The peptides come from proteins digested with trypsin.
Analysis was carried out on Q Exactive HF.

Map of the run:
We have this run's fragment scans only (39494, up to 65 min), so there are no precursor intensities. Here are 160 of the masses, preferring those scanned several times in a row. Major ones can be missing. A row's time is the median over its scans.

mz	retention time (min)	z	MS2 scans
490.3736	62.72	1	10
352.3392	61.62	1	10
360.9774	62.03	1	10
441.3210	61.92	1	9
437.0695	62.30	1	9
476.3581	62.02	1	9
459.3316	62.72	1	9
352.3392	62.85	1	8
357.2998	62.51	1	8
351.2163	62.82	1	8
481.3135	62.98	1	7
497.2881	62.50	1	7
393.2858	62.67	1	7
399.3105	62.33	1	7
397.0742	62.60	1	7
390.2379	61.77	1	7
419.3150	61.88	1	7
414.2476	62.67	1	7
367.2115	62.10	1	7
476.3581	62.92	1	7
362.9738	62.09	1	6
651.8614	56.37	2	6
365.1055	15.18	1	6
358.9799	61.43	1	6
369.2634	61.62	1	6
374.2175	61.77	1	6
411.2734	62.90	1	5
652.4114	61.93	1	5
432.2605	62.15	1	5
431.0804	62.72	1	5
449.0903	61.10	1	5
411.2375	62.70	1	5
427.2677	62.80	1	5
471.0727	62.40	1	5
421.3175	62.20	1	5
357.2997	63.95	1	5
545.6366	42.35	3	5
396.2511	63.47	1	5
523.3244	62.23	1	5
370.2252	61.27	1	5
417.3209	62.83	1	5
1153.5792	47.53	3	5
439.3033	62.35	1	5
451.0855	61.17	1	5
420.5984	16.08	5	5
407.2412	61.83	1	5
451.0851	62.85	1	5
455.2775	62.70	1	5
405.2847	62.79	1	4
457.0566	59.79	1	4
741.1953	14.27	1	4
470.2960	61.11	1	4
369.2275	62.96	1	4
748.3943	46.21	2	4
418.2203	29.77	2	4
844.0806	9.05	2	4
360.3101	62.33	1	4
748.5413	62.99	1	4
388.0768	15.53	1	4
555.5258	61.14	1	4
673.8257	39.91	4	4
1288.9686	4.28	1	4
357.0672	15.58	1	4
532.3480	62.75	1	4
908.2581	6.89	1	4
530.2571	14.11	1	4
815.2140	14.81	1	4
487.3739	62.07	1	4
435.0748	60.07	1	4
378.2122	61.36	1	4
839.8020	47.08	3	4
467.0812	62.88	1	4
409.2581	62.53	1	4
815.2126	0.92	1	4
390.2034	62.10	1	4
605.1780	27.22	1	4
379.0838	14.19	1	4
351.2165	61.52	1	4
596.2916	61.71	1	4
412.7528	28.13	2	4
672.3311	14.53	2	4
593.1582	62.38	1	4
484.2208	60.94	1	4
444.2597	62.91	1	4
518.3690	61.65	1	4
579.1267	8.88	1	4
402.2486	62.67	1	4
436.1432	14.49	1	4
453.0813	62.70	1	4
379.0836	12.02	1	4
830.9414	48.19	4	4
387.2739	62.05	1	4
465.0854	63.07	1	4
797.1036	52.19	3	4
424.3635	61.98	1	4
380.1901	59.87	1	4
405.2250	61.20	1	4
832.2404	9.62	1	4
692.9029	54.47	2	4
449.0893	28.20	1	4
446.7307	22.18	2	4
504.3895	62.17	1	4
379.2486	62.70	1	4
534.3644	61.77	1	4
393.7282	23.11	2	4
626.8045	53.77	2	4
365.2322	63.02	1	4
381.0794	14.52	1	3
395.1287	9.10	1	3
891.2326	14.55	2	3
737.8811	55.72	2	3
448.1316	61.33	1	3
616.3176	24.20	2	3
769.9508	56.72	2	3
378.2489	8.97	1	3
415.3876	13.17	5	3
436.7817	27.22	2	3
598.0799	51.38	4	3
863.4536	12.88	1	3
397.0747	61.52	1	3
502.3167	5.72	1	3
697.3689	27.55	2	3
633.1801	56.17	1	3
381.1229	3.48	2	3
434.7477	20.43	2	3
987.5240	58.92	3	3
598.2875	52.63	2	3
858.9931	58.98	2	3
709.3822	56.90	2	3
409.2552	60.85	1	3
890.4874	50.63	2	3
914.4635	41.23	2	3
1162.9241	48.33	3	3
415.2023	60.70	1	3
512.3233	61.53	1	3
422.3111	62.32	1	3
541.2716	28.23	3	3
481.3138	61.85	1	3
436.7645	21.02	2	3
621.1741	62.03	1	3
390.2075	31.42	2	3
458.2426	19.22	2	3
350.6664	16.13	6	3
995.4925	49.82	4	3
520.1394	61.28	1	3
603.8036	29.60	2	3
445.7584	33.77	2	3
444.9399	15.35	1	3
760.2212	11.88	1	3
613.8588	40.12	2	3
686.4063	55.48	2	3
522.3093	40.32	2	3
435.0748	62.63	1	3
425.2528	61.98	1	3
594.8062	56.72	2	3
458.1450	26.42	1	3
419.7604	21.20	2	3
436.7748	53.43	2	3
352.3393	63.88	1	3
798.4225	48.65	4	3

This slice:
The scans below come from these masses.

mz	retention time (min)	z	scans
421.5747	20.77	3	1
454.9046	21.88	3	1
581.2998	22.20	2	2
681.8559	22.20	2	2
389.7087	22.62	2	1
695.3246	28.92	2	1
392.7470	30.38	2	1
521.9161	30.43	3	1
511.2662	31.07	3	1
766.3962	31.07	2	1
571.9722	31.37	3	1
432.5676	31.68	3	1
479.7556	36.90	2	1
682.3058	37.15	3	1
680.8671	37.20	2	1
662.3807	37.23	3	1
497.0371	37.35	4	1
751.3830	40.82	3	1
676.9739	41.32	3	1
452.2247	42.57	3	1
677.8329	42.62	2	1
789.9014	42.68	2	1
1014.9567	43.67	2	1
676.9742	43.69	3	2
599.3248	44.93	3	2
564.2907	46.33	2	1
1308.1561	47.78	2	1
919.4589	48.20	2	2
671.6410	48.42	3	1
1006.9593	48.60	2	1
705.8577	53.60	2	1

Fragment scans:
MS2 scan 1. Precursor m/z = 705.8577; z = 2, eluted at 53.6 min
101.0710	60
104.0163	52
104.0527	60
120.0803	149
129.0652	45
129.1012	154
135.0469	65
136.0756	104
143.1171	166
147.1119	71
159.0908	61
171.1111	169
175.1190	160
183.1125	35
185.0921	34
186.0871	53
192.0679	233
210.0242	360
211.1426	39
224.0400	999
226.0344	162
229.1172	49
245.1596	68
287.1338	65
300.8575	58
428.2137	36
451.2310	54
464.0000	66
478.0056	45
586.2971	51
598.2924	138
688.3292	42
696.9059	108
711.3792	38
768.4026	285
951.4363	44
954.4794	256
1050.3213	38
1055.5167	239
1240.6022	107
Best candidate: VAGQTWGLFFER
Probability correct: 90%
Peak annotations: {"imm. Q": 101.0710, "imm. F": 120.0803, "a2": 143.1171, "imm. W": 159.0908, "b2": 171.1111, "y1": 175.1190, "y2-17": 287.1338, "y3": 451.2310, "y4": 598.2924, "y5": 711.3792, "y6": 768.4026, "y7": 954.4794, "y8": 1055.5167, "y10": 1240.6022}

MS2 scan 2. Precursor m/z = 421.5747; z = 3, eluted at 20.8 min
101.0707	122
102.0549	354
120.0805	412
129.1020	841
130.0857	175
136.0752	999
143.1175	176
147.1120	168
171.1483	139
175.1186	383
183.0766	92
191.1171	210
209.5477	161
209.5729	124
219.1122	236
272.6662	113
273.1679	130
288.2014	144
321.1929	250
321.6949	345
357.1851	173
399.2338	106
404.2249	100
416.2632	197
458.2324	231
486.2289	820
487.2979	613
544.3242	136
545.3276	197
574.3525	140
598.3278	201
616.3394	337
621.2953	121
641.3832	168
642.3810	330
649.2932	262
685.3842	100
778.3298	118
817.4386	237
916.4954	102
Best candidate: KFAVDQGKLEK
Probability correct: 90%
Peak annotations: {"imm. Q": 101.0707, "imm. E": 102.0549, "imm. F": 120.0805, "y1-18": 129.1020, "y1-17": 130.0857, "y1": 147.1120, "y5": 574.3525, "y6-17": 685.3842, "y7": 817.4386, "y8": 916.4954}

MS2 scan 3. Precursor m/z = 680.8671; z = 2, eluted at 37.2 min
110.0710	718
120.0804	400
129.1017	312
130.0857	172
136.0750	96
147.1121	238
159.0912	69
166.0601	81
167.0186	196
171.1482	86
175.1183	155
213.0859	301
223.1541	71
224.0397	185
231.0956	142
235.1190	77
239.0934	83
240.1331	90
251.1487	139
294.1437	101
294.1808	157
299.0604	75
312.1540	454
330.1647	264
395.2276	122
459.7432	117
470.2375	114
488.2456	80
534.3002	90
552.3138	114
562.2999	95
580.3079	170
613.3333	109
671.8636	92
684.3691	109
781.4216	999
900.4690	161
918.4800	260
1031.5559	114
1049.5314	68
Best candidate: ETVIHPAAFTFK
Probability correct: 99%
Peak annotations: {"imm. H": 110.0710, "imm. F": 120.0804, "y1-18": 129.1017, "y1-17": 130.0857, "y1": 147.1121, "b2-18": 213.0859, "IH-28 internal": 223.1541, "b2": 231.0956, "HP internal": 235.1190, "PAA internal": 240.1331, "IH internal": 251.1487, "y2": 294.1808, "b3-18": 312.1540, "b3": 330.1647, "y3": 395.2276, "y8^2+": 459.7432, "PAAFT internal": 488.2456, "a5": 552.3138, "b5-18": 562.2999, "b5": 580.3079, "y5": 613.3333, "prec-18^2+": 671.8636, "y6": 684.3691, "y7": 781.4216, "y8-18": 900.4690, "y8": 918.4800, "y9": 1031.5559, "b10-18": 1049.5314}

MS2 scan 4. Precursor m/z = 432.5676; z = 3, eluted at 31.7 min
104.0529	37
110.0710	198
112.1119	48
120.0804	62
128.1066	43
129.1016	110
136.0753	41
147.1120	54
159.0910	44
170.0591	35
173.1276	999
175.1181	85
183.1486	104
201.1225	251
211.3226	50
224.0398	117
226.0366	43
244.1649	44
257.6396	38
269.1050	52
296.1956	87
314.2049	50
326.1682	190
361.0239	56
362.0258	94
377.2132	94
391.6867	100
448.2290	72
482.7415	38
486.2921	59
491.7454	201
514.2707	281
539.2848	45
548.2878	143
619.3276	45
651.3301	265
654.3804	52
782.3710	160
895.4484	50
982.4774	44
Best candidate: SLLSLMHHTTR
Probability correct: 99%
Peak annotations: {"imm. M": 104.0529, "imm. H": 110.0710, "a2": 173.1276, "y1": 175.1181, "b2": 201.1225, "y4^2+": 257.6396, "MH internal": 269.1050, "b3-18": 296.1956, "b3": 314.2049, "y5^2+": 326.1682, "y3": 377.2132, "y6^2+": 391.6867, "y7^2+": 448.2290, "y8-18^2+": 482.7415, "y8^2+": 491.7454, "y4": 514.2707, "y9-18^2+": 539.2848, "y9^2+": 548.2878, "y5": 651.3301, "y6": 782.3710, "y7": 895.4484, "y8": 982.4774}

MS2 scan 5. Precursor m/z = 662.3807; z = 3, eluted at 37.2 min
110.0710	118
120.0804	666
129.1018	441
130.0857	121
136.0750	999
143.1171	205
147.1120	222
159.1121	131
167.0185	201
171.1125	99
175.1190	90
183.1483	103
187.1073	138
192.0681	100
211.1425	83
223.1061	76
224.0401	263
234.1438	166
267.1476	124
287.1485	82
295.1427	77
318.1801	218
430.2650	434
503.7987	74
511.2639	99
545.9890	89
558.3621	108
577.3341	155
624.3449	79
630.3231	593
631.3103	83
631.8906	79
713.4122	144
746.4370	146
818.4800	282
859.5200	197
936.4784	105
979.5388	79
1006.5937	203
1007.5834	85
Best candidate: VSYPIYHIQNIVKPVSK
Probability correct: 99%
Peak annotations: {"imm. H": 110.0710, "y1-18": 129.1018, "y1-17": 130.0857, "imm. Y": 136.0750, "y1": 147.1120, "a2": 159.1121, "b2": 187.1073, "y2": 234.1438, "y4": 430.2650, "PIYH internal": 511.2639, "y14^3+": 545.9890, "y5": 558.3621, "PIYHI internal": 624.3449, "y12^2+": 713.4122, "y14^2+": 818.4800}

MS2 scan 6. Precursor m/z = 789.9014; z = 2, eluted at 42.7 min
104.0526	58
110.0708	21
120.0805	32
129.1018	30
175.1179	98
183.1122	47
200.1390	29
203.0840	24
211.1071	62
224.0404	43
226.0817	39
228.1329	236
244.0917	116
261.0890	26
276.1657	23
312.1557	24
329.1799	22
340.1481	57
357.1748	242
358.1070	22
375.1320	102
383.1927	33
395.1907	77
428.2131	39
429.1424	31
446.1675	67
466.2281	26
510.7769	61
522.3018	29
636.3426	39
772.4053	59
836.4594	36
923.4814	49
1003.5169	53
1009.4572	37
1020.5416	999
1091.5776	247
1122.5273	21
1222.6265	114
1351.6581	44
Best candidate: LNEMAPSSLNFVTR
Probability correct: 99%
Peak annotations: {"imm. M": 104.0526, "imm. F": 120.0805, "y1": 175.1179, "a2": 200.1390, "MA internal": 203.0840, "b2-17": 211.1071, "NE-18 internal": 226.0817, "b2": 228.1329, "NE internal": 244.0917, "EM internal": 261.0890, "y2": 276.1657, "a3": 329.1799, "b3-17": 340.1481, "b3": 357.1748, "NEM internal": 375.1320, "NEMA internal": 446.1675, "y9^2+": 510.7769, "y4": 522.3018, "y5": 636.3426, "y7": 836.4594, "y8": 923.4814, "y9-17": 1003.5169, "y9": 1020.5416, "y10": 1091.5776, "y11": 1222.6265, "y12": 1351.6581}

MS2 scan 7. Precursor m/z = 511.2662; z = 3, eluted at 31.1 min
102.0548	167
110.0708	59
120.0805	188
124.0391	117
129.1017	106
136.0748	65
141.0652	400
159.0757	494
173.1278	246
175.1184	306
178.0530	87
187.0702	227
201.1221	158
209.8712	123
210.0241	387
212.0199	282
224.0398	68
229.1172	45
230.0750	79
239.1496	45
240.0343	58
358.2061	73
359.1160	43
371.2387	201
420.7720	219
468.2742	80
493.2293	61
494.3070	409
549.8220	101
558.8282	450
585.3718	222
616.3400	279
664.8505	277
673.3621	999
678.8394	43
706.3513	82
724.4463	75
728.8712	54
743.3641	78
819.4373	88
Best candidate: GENDEFVRPTVIR
Probability correct: 99%
Peak annotations: {"imm. E": 102.0548, "imm. F": 120.0805, "a2": 159.0757, "TV-28 internal": 173.1278, "y1": 175.1184, "b2": 187.0702, "TV internal": 201.1221, "ND internal": 230.0750, "END internal": 359.1160, "y6^2+": 371.2387, "y7^2+": 420.7720, "y8^2+": 494.3070, "y9-18^2+": 549.8220, "y9^2+": 558.8282, "y5": 585.3718, "y10^2+": 616.3400, "y11-17^2+": 664.8505, "y11^2+": 673.3621, "y6-17": 724.4463, "y12-18^2+": 728.8712}

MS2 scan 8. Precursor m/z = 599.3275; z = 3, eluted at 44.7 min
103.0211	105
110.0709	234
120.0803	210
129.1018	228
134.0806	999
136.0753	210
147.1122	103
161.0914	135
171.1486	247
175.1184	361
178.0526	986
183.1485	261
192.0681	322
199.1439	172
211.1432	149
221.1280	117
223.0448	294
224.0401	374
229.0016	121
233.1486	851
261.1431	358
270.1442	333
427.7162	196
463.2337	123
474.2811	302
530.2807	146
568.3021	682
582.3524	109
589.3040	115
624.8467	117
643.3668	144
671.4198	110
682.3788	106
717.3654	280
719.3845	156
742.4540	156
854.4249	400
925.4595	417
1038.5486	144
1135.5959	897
Best candidate: none found

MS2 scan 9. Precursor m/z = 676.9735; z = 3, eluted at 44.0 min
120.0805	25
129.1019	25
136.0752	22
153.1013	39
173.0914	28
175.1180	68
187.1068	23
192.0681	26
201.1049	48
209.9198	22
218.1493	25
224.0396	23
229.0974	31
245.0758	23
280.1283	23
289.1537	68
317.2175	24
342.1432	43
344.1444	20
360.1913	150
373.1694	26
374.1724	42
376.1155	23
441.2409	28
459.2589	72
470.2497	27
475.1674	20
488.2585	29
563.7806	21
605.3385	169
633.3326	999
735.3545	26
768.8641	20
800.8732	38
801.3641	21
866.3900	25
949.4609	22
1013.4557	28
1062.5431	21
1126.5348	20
Best candidate: EAPMMDEVLDYDKVM[Oxidation]AR
Probability correct: 90%
Peak annotations: {"imm. Y": 136.0752, "a2": 173.0914, "y1": 175.1180, "b3-18": 280.1283, "y9^2+": 563.7806, "y12^2+": 735.3545, "y13^2+": 800.8732, "y14^2+": 866.3900, "y8": 1013.4557, "y9": 1126.5348}

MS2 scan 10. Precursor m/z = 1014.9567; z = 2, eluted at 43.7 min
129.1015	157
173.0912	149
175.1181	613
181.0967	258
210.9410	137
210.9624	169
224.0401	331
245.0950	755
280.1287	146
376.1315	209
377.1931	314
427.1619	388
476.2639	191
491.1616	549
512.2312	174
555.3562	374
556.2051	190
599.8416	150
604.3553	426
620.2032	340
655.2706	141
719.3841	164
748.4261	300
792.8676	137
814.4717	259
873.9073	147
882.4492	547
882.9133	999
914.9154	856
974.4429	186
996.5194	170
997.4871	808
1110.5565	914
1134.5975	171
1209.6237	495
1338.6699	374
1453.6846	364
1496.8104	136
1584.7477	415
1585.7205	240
Best candidate: EAPM[Oxidation]MDEVLDYDKVMAR
Probability correct: 99%
Peak annotations: {"a2": 173.0912, "y1": 175.1181, "PM[Oxidation] internal": 245.0950, "b3-18": 280.1287, "PM[Oxidation]M internal": 376.1315, "y3": 377.1931, "b4-18": 427.1619, "y4": 476.2639, "PM[Oxidation]MD internal": 491.1616, "y5": 604.3553, "PM[Oxidation]MDE internal": 620.2032, "y6": 719.3841, "y13^2+": 792.8676, "y7": 882.4492, "y15-64^2+": 882.9133, "y15^2+": 914.9154, "y8": 997.4871, "y9": 1110.5565, "y10": 1209.6237, "y11": 1338.6699, "y12": 1453.6846, "y13": 1584.7477}

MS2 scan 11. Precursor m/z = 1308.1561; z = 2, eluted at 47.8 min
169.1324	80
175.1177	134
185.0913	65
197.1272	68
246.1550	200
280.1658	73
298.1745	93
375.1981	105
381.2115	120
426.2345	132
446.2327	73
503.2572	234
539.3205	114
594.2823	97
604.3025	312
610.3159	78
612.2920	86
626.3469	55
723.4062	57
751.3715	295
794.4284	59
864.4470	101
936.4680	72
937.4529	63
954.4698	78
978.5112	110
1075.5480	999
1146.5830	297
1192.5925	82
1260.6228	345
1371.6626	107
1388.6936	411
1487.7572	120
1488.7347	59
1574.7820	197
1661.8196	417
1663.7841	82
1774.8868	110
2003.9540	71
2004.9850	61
Best candidate: GSSPSPVTQLSSVQNAPNLFTGAEAR
Probability correct: 99%
Peak annotations: {"PV-28 internal": 169.1324, "y1": 175.1177, "SP internal": 185.0913, "PV internal": 197.1272, "y2": 246.1550, "PVT-18 internal": 280.1658, "PVT internal": 298.1745, "y3": 375.1981, "PSPV internal": 381.2115, "PVTQ internal": 426.2345, "y4": 446.2327, "y5": 503.2572, "b7-18": 594.2823, "y6": 604.3025, "PSPVTQ internal": 610.3159, "b7": 612.2920, "PVTQLS internal": 626.3469, "y7": 751.3715, "y8": 864.4470, "b10-18": 936.4680, "b10-17": 937.4529, "y9": 978.5112, "y10": 1075.5480, "y11": 1146.5830, "y23^2+": 1192.5925, "y12": 1260.6228, "y13-17": 1371.6626, "y13": 1388.6936, "y14": 1487.7572, "y15": 1574.7820, "y16": 1661.8196, "y17": 1774.8868}

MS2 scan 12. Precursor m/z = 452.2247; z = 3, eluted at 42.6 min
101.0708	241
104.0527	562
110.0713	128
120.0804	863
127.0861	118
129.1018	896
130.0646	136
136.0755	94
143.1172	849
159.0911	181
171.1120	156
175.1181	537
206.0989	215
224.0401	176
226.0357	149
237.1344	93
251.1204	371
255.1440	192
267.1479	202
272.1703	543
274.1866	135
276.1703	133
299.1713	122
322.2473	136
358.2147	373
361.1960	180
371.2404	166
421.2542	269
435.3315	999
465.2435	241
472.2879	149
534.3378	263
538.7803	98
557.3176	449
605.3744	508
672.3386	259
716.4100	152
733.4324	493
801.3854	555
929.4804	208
Best candidate: MFFKEDWVPR
Probability correct: 99%
Peak annotations: {"imm. M": 104.0527, "imm. F": 120.0804, "imm. W": 159.0911, "y1": 175.1181, "a2": 251.1204, "y2-17": 255.1440, "y2": 272.1703, "FK internal": 276.1703, "y3": 371.2404, "y7^2+": 465.2435, "y8^2+": 538.7803, "y4": 557.3176, "y5": 672.3386, "y6": 801.3854, "y7": 929.4804}
Apparently also in the isolation window: GIQALFVR, charge 2, m/z 452.27; its peaks: b2 171.1120, y2 274.1866, b3 299.1713, y3 421.2542, y4 534.3378, y5 605.3744, y6 733.4324

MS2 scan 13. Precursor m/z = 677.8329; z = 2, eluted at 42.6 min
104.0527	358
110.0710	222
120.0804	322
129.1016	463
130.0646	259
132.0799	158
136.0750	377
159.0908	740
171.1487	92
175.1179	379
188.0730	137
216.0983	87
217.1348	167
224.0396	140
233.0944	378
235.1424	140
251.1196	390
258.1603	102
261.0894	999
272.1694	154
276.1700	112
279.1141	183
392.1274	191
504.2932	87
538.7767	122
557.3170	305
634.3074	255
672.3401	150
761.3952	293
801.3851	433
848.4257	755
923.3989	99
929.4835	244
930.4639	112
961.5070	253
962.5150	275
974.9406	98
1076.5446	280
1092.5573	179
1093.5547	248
The same neutral mass as scan 12, at another charge and at about the same time. The peaks in common include that scan's y1, y2, y4, y5, y6, y7 and y8^2+.
Best candidate: MFFKEDWVPR
Probability correct: 99%
Peak annotations: {"imm. M": 104.0527, "imm. F": 120.0804, "imm. W": 159.0908, "y1": 175.1179, "a2": 251.1196, "y2": 272.1694, "b2": 279.1141, "y8^2+": 538.7767, "y4": 557.3170, "y5": 672.3401, "y6": 801.3851, "y7": 929.4835, "y8": 1076.5446}

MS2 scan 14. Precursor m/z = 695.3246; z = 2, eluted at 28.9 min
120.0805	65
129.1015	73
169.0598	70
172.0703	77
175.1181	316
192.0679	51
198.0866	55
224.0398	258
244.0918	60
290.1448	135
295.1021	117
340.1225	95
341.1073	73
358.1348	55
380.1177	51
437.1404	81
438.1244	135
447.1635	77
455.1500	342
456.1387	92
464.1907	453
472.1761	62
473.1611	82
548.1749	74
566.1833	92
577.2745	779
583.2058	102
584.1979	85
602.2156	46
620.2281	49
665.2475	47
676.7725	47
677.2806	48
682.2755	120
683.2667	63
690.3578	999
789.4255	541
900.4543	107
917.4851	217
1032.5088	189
Best candidate: EGGNDQVILC[+71.0371]DR
Probability correct: 90%
Peak annotations: {"b2-18": 169.0598, "GN internal": 172.0703, "y1": 175.1181, "b3": 244.0918, "y2": 290.1448, "b4-18": 340.1225, "b4-17": 341.1073, "b4": 358.1348, "y3-17": 447.1635, "b5-18": 455.1500, "b5-17": 456.1387, "y3": 464.1907, "b5": 473.1611, "y4": 577.2745, "b6-18": 583.2058, "b6-17": 584.1979, "b7-18": 682.2755, "b7-17": 683.2667, "y5": 690.3578, "y6": 789.4255, "y7-17": 900.4543, "y7": 917.4851, "y8": 1032.5088}

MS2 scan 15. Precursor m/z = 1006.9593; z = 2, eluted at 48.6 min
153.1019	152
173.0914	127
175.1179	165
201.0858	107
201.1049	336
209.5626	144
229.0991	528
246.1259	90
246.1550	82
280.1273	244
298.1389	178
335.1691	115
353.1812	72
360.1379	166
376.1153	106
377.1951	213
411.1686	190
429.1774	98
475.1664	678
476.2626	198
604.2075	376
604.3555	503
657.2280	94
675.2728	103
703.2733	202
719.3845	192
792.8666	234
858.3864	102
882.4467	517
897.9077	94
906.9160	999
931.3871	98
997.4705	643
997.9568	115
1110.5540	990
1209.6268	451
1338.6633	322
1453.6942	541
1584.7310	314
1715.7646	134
Relative to scan 9, this peptide measures about 15.99 Da lighter. Recurring here: that scan's y1. Moved by the same mass, divided by the ion's charge: scan 9's y8 to 997.4705, y9 to 1110.5540, y13^2+ to 792.8666, y14^2+ to 858.3864.
Best candidate: EAPMMDEVLDYDKVMAR
Probability correct: 99%
Peak annotations: {"a2": 173.0914, "y1": 175.1179, "b2": 201.0858, "PM-28 internal": 201.1049, "PM internal": 229.0991, "y2": 246.1550, "b3-18": 280.1273, "b3": 298.1389, "PMM internal": 360.1379, "MDE internal": 376.1153, "y3": 377.1951, "b4-18": 411.1686, "b4": 429.1774, "PMMD internal": 475.1664, "y4": 476.2626, "PMMDE internal": 604.2075, "y5": 604.3555, "b6-18": 657.2280, "PMMDEV internal": 703.2733, "y6": 719.3845, "y13^2+": 792.8666, "y14^2+": 858.3864, "y7": 882.4467, "y15-18^2+": 897.9077, "y15^2+": 906.9160, "y8": 997.4705, "prec-18^2+": 997.9568, "y9": 1110.5540, "y10": 1209.6268, "y11": 1338.6633, "y12": 1453.6942, "y13": 1584.7310, "y14": 1715.7646}

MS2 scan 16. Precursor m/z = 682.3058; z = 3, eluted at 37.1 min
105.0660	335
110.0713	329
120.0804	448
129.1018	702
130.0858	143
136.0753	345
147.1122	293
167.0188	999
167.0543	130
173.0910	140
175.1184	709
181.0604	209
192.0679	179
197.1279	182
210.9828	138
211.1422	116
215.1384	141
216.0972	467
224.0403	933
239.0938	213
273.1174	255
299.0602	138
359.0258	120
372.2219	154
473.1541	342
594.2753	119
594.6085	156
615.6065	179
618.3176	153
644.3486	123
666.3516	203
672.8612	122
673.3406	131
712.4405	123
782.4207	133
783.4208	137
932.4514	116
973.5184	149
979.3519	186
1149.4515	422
Best candidate: EAPM[Oxidation]M[Oxidation]DEVLDYDKVMAR
Probability correct: 25%
Also possible: EAPM[Oxidation]MDEVLDYDKVM[Oxidation]AR [15%]; EAPMM[Oxidation]DEVLDYDKVM[Oxidation]AR [15%]
The fragments leave the site open.
Peak annotations (top candidate): {"imm. Y": 136.0753, "a2": 173.0910, "y1": 175.1184}

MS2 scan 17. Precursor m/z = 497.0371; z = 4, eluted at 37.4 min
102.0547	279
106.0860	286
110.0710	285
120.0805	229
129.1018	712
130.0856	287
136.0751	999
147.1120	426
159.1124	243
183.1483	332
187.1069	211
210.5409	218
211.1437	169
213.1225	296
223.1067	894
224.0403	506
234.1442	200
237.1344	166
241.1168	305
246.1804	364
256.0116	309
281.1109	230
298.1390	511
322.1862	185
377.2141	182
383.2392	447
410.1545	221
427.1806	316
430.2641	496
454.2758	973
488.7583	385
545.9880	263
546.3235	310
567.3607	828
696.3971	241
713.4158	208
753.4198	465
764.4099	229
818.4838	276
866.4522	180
The same neutral mass as scan 5, at another charge and at about the same time. Recurring here: that scan's b2, y1, y2, y4, y12^2+, y14^2+ and y14^3+.
Best candidate: VSYPIYHIQNIVKPVSK
Probability correct: 90%
Peak annotations: {"imm. H": 110.0710, "y1-18": 129.1018, "y1-17": 130.0856, "imm. Y": 136.0751, "y1": 147.1120, "a2": 159.1124, "b2": 187.1069, "y2": 234.1442, "y4": 430.2641, "y14^3+": 545.9880, "y14^3+ 13C": 546.3235, "y12^2+": 713.4158, "y14^2+": 818.4838}

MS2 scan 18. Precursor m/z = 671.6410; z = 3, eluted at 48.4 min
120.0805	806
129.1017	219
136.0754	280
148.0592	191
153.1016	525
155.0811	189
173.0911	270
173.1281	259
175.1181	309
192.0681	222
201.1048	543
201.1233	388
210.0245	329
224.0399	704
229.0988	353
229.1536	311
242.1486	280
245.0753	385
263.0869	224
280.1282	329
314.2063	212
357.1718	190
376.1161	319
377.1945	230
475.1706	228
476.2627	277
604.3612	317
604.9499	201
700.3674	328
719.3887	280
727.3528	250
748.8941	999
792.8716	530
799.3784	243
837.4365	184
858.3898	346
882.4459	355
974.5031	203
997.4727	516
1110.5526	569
The same neutral mass as scan 15, at another charge and at about the same time. The peaks in common include that scan's y4, y5, y6, y7, y8, y9, y13^2+ and y14^2+.
Best candidate: EAPMMDEVLDYDKVMAR
Probability correct: 99%
Peak annotations: {"imm. Y": 136.0754, "a2": 173.0911, "y1": 175.1181, "b3-18": 280.1282, "MDE internal": 376.1161, "y3": 377.1945, "y4": 476.2627, "y5": 604.3612, "y15^3+": 604.9499, "y6": 719.3887, "y12^2+": 727.3528, "y13^2+": 792.8716, "y14^2+": 858.3898, "y7": 882.4459, "y8": 997.4727, "y9": 1110.5526}

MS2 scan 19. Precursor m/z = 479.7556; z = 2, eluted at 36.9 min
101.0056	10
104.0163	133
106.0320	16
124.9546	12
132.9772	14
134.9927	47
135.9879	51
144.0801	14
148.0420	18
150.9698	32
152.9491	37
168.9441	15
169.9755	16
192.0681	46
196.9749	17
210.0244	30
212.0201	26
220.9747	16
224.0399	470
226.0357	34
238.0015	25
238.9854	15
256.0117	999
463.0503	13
Best candidate: [Gln->pyro-Glu]-QALTMAVNK
Probability correct: 60%
Peak annotations: -

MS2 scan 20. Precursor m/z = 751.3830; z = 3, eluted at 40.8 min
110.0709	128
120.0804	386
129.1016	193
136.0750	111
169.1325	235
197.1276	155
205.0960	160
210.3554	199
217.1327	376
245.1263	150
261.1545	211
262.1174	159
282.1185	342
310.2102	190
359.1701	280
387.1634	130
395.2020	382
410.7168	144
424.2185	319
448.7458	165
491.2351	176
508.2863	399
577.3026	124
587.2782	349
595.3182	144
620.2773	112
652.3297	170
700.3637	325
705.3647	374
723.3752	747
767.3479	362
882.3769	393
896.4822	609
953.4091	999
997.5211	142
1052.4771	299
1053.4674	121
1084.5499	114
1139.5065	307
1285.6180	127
Best candidate: SGHLLSQPFNSSTPVLYYNK
Probability correct: 99%
Peak annotations: {"imm. H": 110.0709, "imm. F": 120.0804, "y1-18": 129.1016, "imm. Y": 136.0750, "PV-28 internal": 169.1325, "PV internal": 197.1276, "PF-28 internal": 217.1327, "PF internal": 245.1263, "y2": 261.1545, "b3": 282.1185, "PVL internal": 310.2102, "PFN internal": 359.1701, "b4": 395.2020, "b8^2+": 410.7168, "y3": 424.2185, "y7^2+": 448.7458, "b5": 508.2863, "b6-18": 577.3026, "y4": 587.2782, "b6": 595.3182, "y5": 700.3637, "b7-18": 705.3647, "b7": 723.3752, "y7": 896.4822, "y8": 997.5211}
Apparently also in the isolation window: FGGTSVADFEAMNR, charge 2, m/z 751.34; its peaks: b2 205.0960, b3 262.1174, y4 491.2351, y5 620.2773, y6 767.3479, y7 882.3769, y8 953.4091, y9 1052.4771, y10 1139.5065

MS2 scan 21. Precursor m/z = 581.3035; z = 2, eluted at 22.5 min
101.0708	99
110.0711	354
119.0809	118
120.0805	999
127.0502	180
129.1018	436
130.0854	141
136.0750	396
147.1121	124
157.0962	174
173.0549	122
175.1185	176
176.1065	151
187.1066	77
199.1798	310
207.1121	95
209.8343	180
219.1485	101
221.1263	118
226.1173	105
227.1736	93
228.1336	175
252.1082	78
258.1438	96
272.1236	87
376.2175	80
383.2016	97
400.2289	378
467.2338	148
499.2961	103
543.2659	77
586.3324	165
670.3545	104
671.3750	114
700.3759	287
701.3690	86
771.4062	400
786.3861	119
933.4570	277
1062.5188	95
Best candidate: VGAYANSVPAGR
Probability correct: 99%
Peak annotations: {"a2": 129.1018, "imm. Y": 136.0750, "b2": 157.0962, "y1": 175.1185, "PAG internal": 226.1173, "b3": 228.1336, "y4-17": 383.2016, "y4": 400.2289, "y5": 499.2961, "y6": 586.3324, "y7": 700.3759, "y8": 771.4062, "y11": 1062.5188}

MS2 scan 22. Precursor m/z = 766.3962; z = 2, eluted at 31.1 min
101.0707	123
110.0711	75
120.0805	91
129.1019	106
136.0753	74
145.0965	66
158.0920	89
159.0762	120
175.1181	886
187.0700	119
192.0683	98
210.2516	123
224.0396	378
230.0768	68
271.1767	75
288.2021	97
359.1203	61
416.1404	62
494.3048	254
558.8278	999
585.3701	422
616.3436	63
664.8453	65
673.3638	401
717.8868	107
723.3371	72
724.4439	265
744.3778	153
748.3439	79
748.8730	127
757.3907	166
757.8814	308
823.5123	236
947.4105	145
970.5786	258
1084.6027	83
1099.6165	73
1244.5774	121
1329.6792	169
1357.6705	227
The same neutral mass as scan 7, in a different charge state and at about the same time. Recurring here: scan 7's b2, y1, y5, y8^2+, y9^2+, y10^2+ and y11^2+.
Best candidate: GENDEFVRPTVIR
Probability correct: 99%
Peak annotations: {"imm. F": 120.0805, "y1-17": 158.0920, "a2": 159.0762, "y1": 175.1181, "b2": 187.0700, "ND internal": 230.0768, "y2-17": 271.1767, "y2": 288.2021, "END internal": 359.1203, "b4": 416.1404, "y8^2+": 494.3048, "y9^2+": 558.8278, "y5": 585.3701, "y10^2+": 616.3436, "y11-17^2+": 664.8453, "y11^2+": 673.3638, "y6-17": 724.4439, "prec-18^2+": 757.3907, "prec-17^2+": 757.8814, "y7-17": 823.5123, "b8": 947.4105, "y8-17": 970.5786, "y9-17": 1099.6165, "b11": 1244.5774, "a12": 1329.6792, "b12": 1357.6705}

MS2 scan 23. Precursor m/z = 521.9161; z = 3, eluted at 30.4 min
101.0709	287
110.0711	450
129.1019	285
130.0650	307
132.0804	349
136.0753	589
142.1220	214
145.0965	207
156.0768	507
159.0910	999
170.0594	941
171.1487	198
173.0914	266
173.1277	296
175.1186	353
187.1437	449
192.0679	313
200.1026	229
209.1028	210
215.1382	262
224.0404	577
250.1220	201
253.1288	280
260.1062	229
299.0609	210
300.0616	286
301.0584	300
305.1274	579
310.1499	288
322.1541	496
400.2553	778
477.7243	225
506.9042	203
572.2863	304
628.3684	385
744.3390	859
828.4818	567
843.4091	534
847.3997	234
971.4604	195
Best candidate: WYATAQVGDRYPH
Probability correct: 99%
Peak annotations: {"imm. Q": 101.0709, "imm. H": 110.0711, "imm. Y": 136.0753, "y1": 156.0768, "imm. W": 159.0910, "y2": 253.1288, "a2": 322.1541, "y8-17^2+": 477.7243, "y4": 572.2863, "y6": 744.3390, "y7": 843.4091, "y8": 971.4604}

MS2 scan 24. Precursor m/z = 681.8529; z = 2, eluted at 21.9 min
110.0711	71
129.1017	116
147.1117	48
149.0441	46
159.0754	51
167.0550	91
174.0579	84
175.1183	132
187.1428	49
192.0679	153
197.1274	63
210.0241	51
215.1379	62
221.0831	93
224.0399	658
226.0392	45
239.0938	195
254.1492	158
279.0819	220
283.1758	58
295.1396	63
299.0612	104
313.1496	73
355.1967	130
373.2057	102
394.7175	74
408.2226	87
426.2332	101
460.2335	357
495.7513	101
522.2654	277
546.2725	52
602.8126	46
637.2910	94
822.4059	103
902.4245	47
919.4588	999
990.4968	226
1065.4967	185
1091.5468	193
Best candidate: GTLTAPGKDSPYR
Probability correct: 99%
Peak annotations: {"b2": 159.0754, "y1": 175.1183, "TL-28 internal": 187.1428, "TL-18 internal": 197.1274, "TL internal": 215.1379, "b3-18": 254.1492, "PGK internal": 283.1758, "b4-18": 355.1967, "b4": 373.2057, "b5-18": 426.2332, "y8^2+": 460.2335, "y9^2+": 495.7513, "y4": 522.2654, "y10^2+": 546.2725, "y11^2+": 602.8126, "y5": 637.2910, "y7": 822.4059, "y8-17": 902.4245, "y8": 919.4588, "y9": 990.4968, "y10": 1091.5468}

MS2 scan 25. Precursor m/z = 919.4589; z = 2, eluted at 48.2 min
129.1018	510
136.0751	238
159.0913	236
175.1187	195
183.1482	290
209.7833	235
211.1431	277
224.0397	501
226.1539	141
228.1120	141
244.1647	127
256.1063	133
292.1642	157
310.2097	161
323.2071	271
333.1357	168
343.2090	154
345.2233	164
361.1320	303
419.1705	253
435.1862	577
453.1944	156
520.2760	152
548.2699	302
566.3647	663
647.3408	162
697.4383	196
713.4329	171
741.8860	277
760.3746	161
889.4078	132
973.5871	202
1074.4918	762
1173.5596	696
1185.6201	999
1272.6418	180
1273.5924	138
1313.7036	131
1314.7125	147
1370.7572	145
Best candidate: WC[+71.0371]YKPFEDLIQPAR selected as M+1
Probability correct: 80%
Peak annotations: {"imm. Y": 136.0751, "imm. W": 159.0913, "y1": 175.1187, "a2": 333.1357, "y3": 343.2090, "b2": 361.1320, "y6": 697.4383, "y10": 1185.6201, "y11": 1313.7036, "y11 13C": 1314.7125}

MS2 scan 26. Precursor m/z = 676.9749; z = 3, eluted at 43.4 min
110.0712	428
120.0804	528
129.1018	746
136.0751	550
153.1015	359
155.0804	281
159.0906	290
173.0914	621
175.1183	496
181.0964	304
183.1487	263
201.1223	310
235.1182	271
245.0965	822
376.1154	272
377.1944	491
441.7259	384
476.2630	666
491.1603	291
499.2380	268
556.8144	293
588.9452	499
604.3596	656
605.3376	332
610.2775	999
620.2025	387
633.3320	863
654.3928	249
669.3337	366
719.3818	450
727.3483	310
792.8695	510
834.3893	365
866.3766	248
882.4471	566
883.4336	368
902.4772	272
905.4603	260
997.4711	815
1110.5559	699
Same neutral mass as scan 10, at another charge and at about the same time. The peaks in common include that scan's y3, y4, y5, y6, y7, y8, y9 and y13^2+.
Best candidate: EAPM[Oxidation]MDEVLDYDKVMAR
Probability correct: 95%
Peak annotations: {"imm. Y": 136.0751, "a2": 173.0914, "y1": 175.1183, "PM[Oxidation] internal": 245.0965, "MDE internal": 376.1154, "y3": 377.1944, "y7^2+": 441.7259, "y4": 476.2630, "PM[Oxidation]MD internal": 491.1603, "y8^2+": 499.2380, "y5": 604.3596, "y15^3+": 610.2775, "PM[Oxidation]MDE internal": 620.2025, "y6": 719.3818, "y12^2+": 727.3483, "y13^2+": 792.8695, "y7": 882.4471, "y8": 997.4711, "y9": 1110.5559}

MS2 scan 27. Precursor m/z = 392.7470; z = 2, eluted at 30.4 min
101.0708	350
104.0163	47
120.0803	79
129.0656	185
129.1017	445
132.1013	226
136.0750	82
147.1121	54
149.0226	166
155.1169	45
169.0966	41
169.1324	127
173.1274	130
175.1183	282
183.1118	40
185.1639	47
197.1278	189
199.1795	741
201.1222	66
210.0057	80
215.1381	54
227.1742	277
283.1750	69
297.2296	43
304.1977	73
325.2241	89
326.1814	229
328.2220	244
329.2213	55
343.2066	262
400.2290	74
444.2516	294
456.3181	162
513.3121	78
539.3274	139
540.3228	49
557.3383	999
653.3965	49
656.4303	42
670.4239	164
Best candidate: GASIKPVI
Probability correct: 90%
Peak annotations: {"a2": 101.0708, "b2": 129.0656, "y1": 132.1013, "y3": 328.2220, "y4": 456.3181, "b7": 653.3965, "y6": 656.4303}

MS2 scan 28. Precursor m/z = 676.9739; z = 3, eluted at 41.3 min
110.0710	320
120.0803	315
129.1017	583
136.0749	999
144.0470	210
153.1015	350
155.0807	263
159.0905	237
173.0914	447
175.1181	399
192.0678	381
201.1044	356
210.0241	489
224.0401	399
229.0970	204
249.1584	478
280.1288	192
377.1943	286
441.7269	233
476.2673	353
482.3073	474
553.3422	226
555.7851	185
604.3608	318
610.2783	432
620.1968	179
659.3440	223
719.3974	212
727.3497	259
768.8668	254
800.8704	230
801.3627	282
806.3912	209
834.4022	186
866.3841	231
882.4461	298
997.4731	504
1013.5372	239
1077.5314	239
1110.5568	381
The same neutral mass as scan 10, in a different charge state, but 2 min earlier. A modification may sit on another residue here, which would move the fragments between the two sites. The peaks in common include scan 10's y1, y3, y4, y5, y7, y8 and y9.
Best candidate: EAPMM[Oxidation]DEVLDYDKVMAR
Probability correct: 95%
Peak annotations: {"imm. Y": 136.0749, "a2": 173.0914, "y1": 175.1181, "b3-18": 280.1288, "y3": 377.1943, "y7^2+": 441.7269, "y4": 476.2673, "y9^2+": 555.7851, "y5": 604.3608, "y15^3+": 610.2783, "y12^2+": 727.3497, "y13-64^2+": 768.8668, "y13^2+": 800.8704, "y14^2+": 866.3841, "y7": 882.4461, "y8": 997.4731, "y9": 1110.5568}

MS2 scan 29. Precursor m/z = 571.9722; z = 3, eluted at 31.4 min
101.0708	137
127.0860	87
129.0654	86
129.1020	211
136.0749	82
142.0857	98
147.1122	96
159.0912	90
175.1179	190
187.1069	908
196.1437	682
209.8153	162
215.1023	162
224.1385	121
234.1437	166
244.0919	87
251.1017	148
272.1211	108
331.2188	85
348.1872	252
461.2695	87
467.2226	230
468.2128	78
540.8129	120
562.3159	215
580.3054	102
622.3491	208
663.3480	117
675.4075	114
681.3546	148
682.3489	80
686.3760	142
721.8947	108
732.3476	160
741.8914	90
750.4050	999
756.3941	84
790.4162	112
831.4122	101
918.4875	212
Best candidate: DVGAQYIIIGHSERR
Probability correct: 99%
Peak annotations: {"imm. Q": 101.0708, "GA internal": 129.0654, "imm. Y": 136.0749, "y1": 175.1179, "a2": 187.1069, "b2": 215.1023, "b3": 272.1211, "y2": 331.2188, "y9^2+": 540.8129, "y10^2+": 622.3491, "y11^2+": 686.3760, "y12^2+": 721.8947, "y13-17^2+": 741.8914, "y13^2+": 750.4050}

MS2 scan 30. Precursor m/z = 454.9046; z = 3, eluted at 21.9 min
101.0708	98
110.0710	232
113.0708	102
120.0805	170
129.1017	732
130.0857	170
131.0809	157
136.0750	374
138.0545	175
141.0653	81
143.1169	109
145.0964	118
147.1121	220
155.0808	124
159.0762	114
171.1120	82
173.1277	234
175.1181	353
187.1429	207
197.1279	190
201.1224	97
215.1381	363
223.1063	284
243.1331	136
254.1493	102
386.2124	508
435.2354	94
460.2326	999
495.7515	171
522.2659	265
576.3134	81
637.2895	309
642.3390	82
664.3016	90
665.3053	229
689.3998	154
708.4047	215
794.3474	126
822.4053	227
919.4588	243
The same neutral mass as scan 24, in a different charge state and at about the same time. The peaks in common include scan 24's b2, y1, y4, y5, y7, y8, y8^2+ and y9^2+.
Best candidate: GTLTAPGKDSPYR
Probability correct: 99%
Peak annotations: {"a2": 131.0809, "imm. Y": 136.0750, "b2-18": 141.0653, "PG internal": 155.0808, "b2": 159.0762, "y1": 175.1181, "TL-28 internal": 187.1429, "TL-18 internal": 197.1279, "TL internal": 215.1381, "b3-18": 254.1493, "y3": 435.2354, "y8^2+": 460.2326, "y9^2+": 495.7515, "y4": 522.2659, "y5": 637.2895, "b8-18": 708.4047, "y7": 822.4053, "y8": 919.4588}

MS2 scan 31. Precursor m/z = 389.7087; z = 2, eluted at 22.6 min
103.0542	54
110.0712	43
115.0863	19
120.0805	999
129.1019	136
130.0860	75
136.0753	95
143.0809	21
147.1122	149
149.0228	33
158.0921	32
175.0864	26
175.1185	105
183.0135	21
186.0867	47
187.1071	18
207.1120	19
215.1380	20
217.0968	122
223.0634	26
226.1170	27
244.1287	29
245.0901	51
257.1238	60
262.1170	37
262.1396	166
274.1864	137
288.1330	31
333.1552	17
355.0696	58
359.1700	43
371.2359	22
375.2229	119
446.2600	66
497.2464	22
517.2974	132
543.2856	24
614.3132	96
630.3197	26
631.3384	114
Best candidate: FNAALDK
Probability correct: 99%
Peak annotations: {"AA-28 internal": 115.0863, "imm. F": 120.0805, "y1-18": 129.1019, "y1-17": 130.0860, "AA internal": 143.0809, "y1": 147.1122, "NA-28 internal": 158.0921, "NA internal": 186.0867, "y2-18": 244.1287, "b2-17": 245.0901, "NAA internal": 257.1238, "b2": 262.1170, "y2": 262.1396, "b3": 333.1552, "y3": 375.2229, "y4": 446.2600, "y5": 517.2974, "y6-17": 614.3132, "y6": 631.3384}

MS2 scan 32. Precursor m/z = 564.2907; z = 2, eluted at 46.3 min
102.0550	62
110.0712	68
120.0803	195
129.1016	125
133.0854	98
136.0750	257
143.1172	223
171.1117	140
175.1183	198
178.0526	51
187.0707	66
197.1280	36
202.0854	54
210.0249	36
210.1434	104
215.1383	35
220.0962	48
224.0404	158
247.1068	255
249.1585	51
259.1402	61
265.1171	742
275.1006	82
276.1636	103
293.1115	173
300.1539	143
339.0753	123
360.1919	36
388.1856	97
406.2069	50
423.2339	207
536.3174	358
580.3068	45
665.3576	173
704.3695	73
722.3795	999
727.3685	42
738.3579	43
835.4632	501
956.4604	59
Best candidate: EYLGELFTR
Probability correct: 99%
Peak annotations: {"a1": 102.0550, "imm. F": 120.0803, "imm. Y": 136.0750, "LG-28 internal": 143.1172, "LG internal": 171.1117, "y1": 175.1183, "GE internal": 187.0707, "y2-17": 259.1402, "a2": 265.1171, "b2-18": 275.1006, "y2": 276.1636, "b2": 293.1115, "LGE internal": 300.1539, "b3-18": 388.1856, "y3-17": 406.2069, "y3": 423.2339, "y4": 536.3174, "y5": 665.3576, "y6-18": 704.3695, "y6": 722.3795, "y7": 835.4632}

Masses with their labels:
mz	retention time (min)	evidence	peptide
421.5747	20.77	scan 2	KFAVDQGKLEK
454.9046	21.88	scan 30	GTLTAPGKDSPYR
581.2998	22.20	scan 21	VGAYANSVPAGR
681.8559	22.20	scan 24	GTLTAPGKDSPYR
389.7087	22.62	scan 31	FNAALDK
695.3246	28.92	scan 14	EGGNDQVILC[+71.0371]DR
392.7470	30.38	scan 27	GASIKPVI
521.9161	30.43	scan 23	WYATAQVGDRYPH
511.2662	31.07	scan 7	GENDEFVRPTVIR
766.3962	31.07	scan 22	GENDEFVRPTVIR
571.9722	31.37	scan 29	DVGAQYIIIGHSERR
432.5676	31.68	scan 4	SLLSLMHHTTR
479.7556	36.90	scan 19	[Gln->pyro-Glu]-QALTMAVNK (uncertain)
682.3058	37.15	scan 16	EAPM[Oxidation]M[Oxidation]DEVLDYDKVMAR (only a guess)
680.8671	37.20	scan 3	ETVIHPAAFTFK
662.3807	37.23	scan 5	VSYPIYHIQNIVKPVSK
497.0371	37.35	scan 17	VSYPIYHIQNIVKPVSK
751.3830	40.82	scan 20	SGHLLSQPFNSSTPVLYYNK
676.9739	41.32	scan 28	EAPMM[Oxidation]DEVLDYDKVMAR
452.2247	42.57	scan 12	MFFKEDWVPR
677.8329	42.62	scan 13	MFFKEDWVPR
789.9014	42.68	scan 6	LNEMAPSSLNFVTR
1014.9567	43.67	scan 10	EAPM[Oxidation]MDEVLDYDKVMAR
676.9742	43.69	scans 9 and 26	EAPM[Oxidation]MDEVLDYDKVMAR
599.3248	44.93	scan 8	unknown
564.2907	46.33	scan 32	EYLGELFTR
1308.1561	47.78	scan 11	GSSPSPVTQLSSVQNAPNLFTGAEAR
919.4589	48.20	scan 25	WC[+71.0371]YKPFEDLIQPAR selected as M+1 (uncertain)
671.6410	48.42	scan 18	EAPMMDEVLDYDKVMAR
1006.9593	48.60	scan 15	EAPMMDEVLDYDKVMAR
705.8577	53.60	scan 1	VAGQTWGLFFER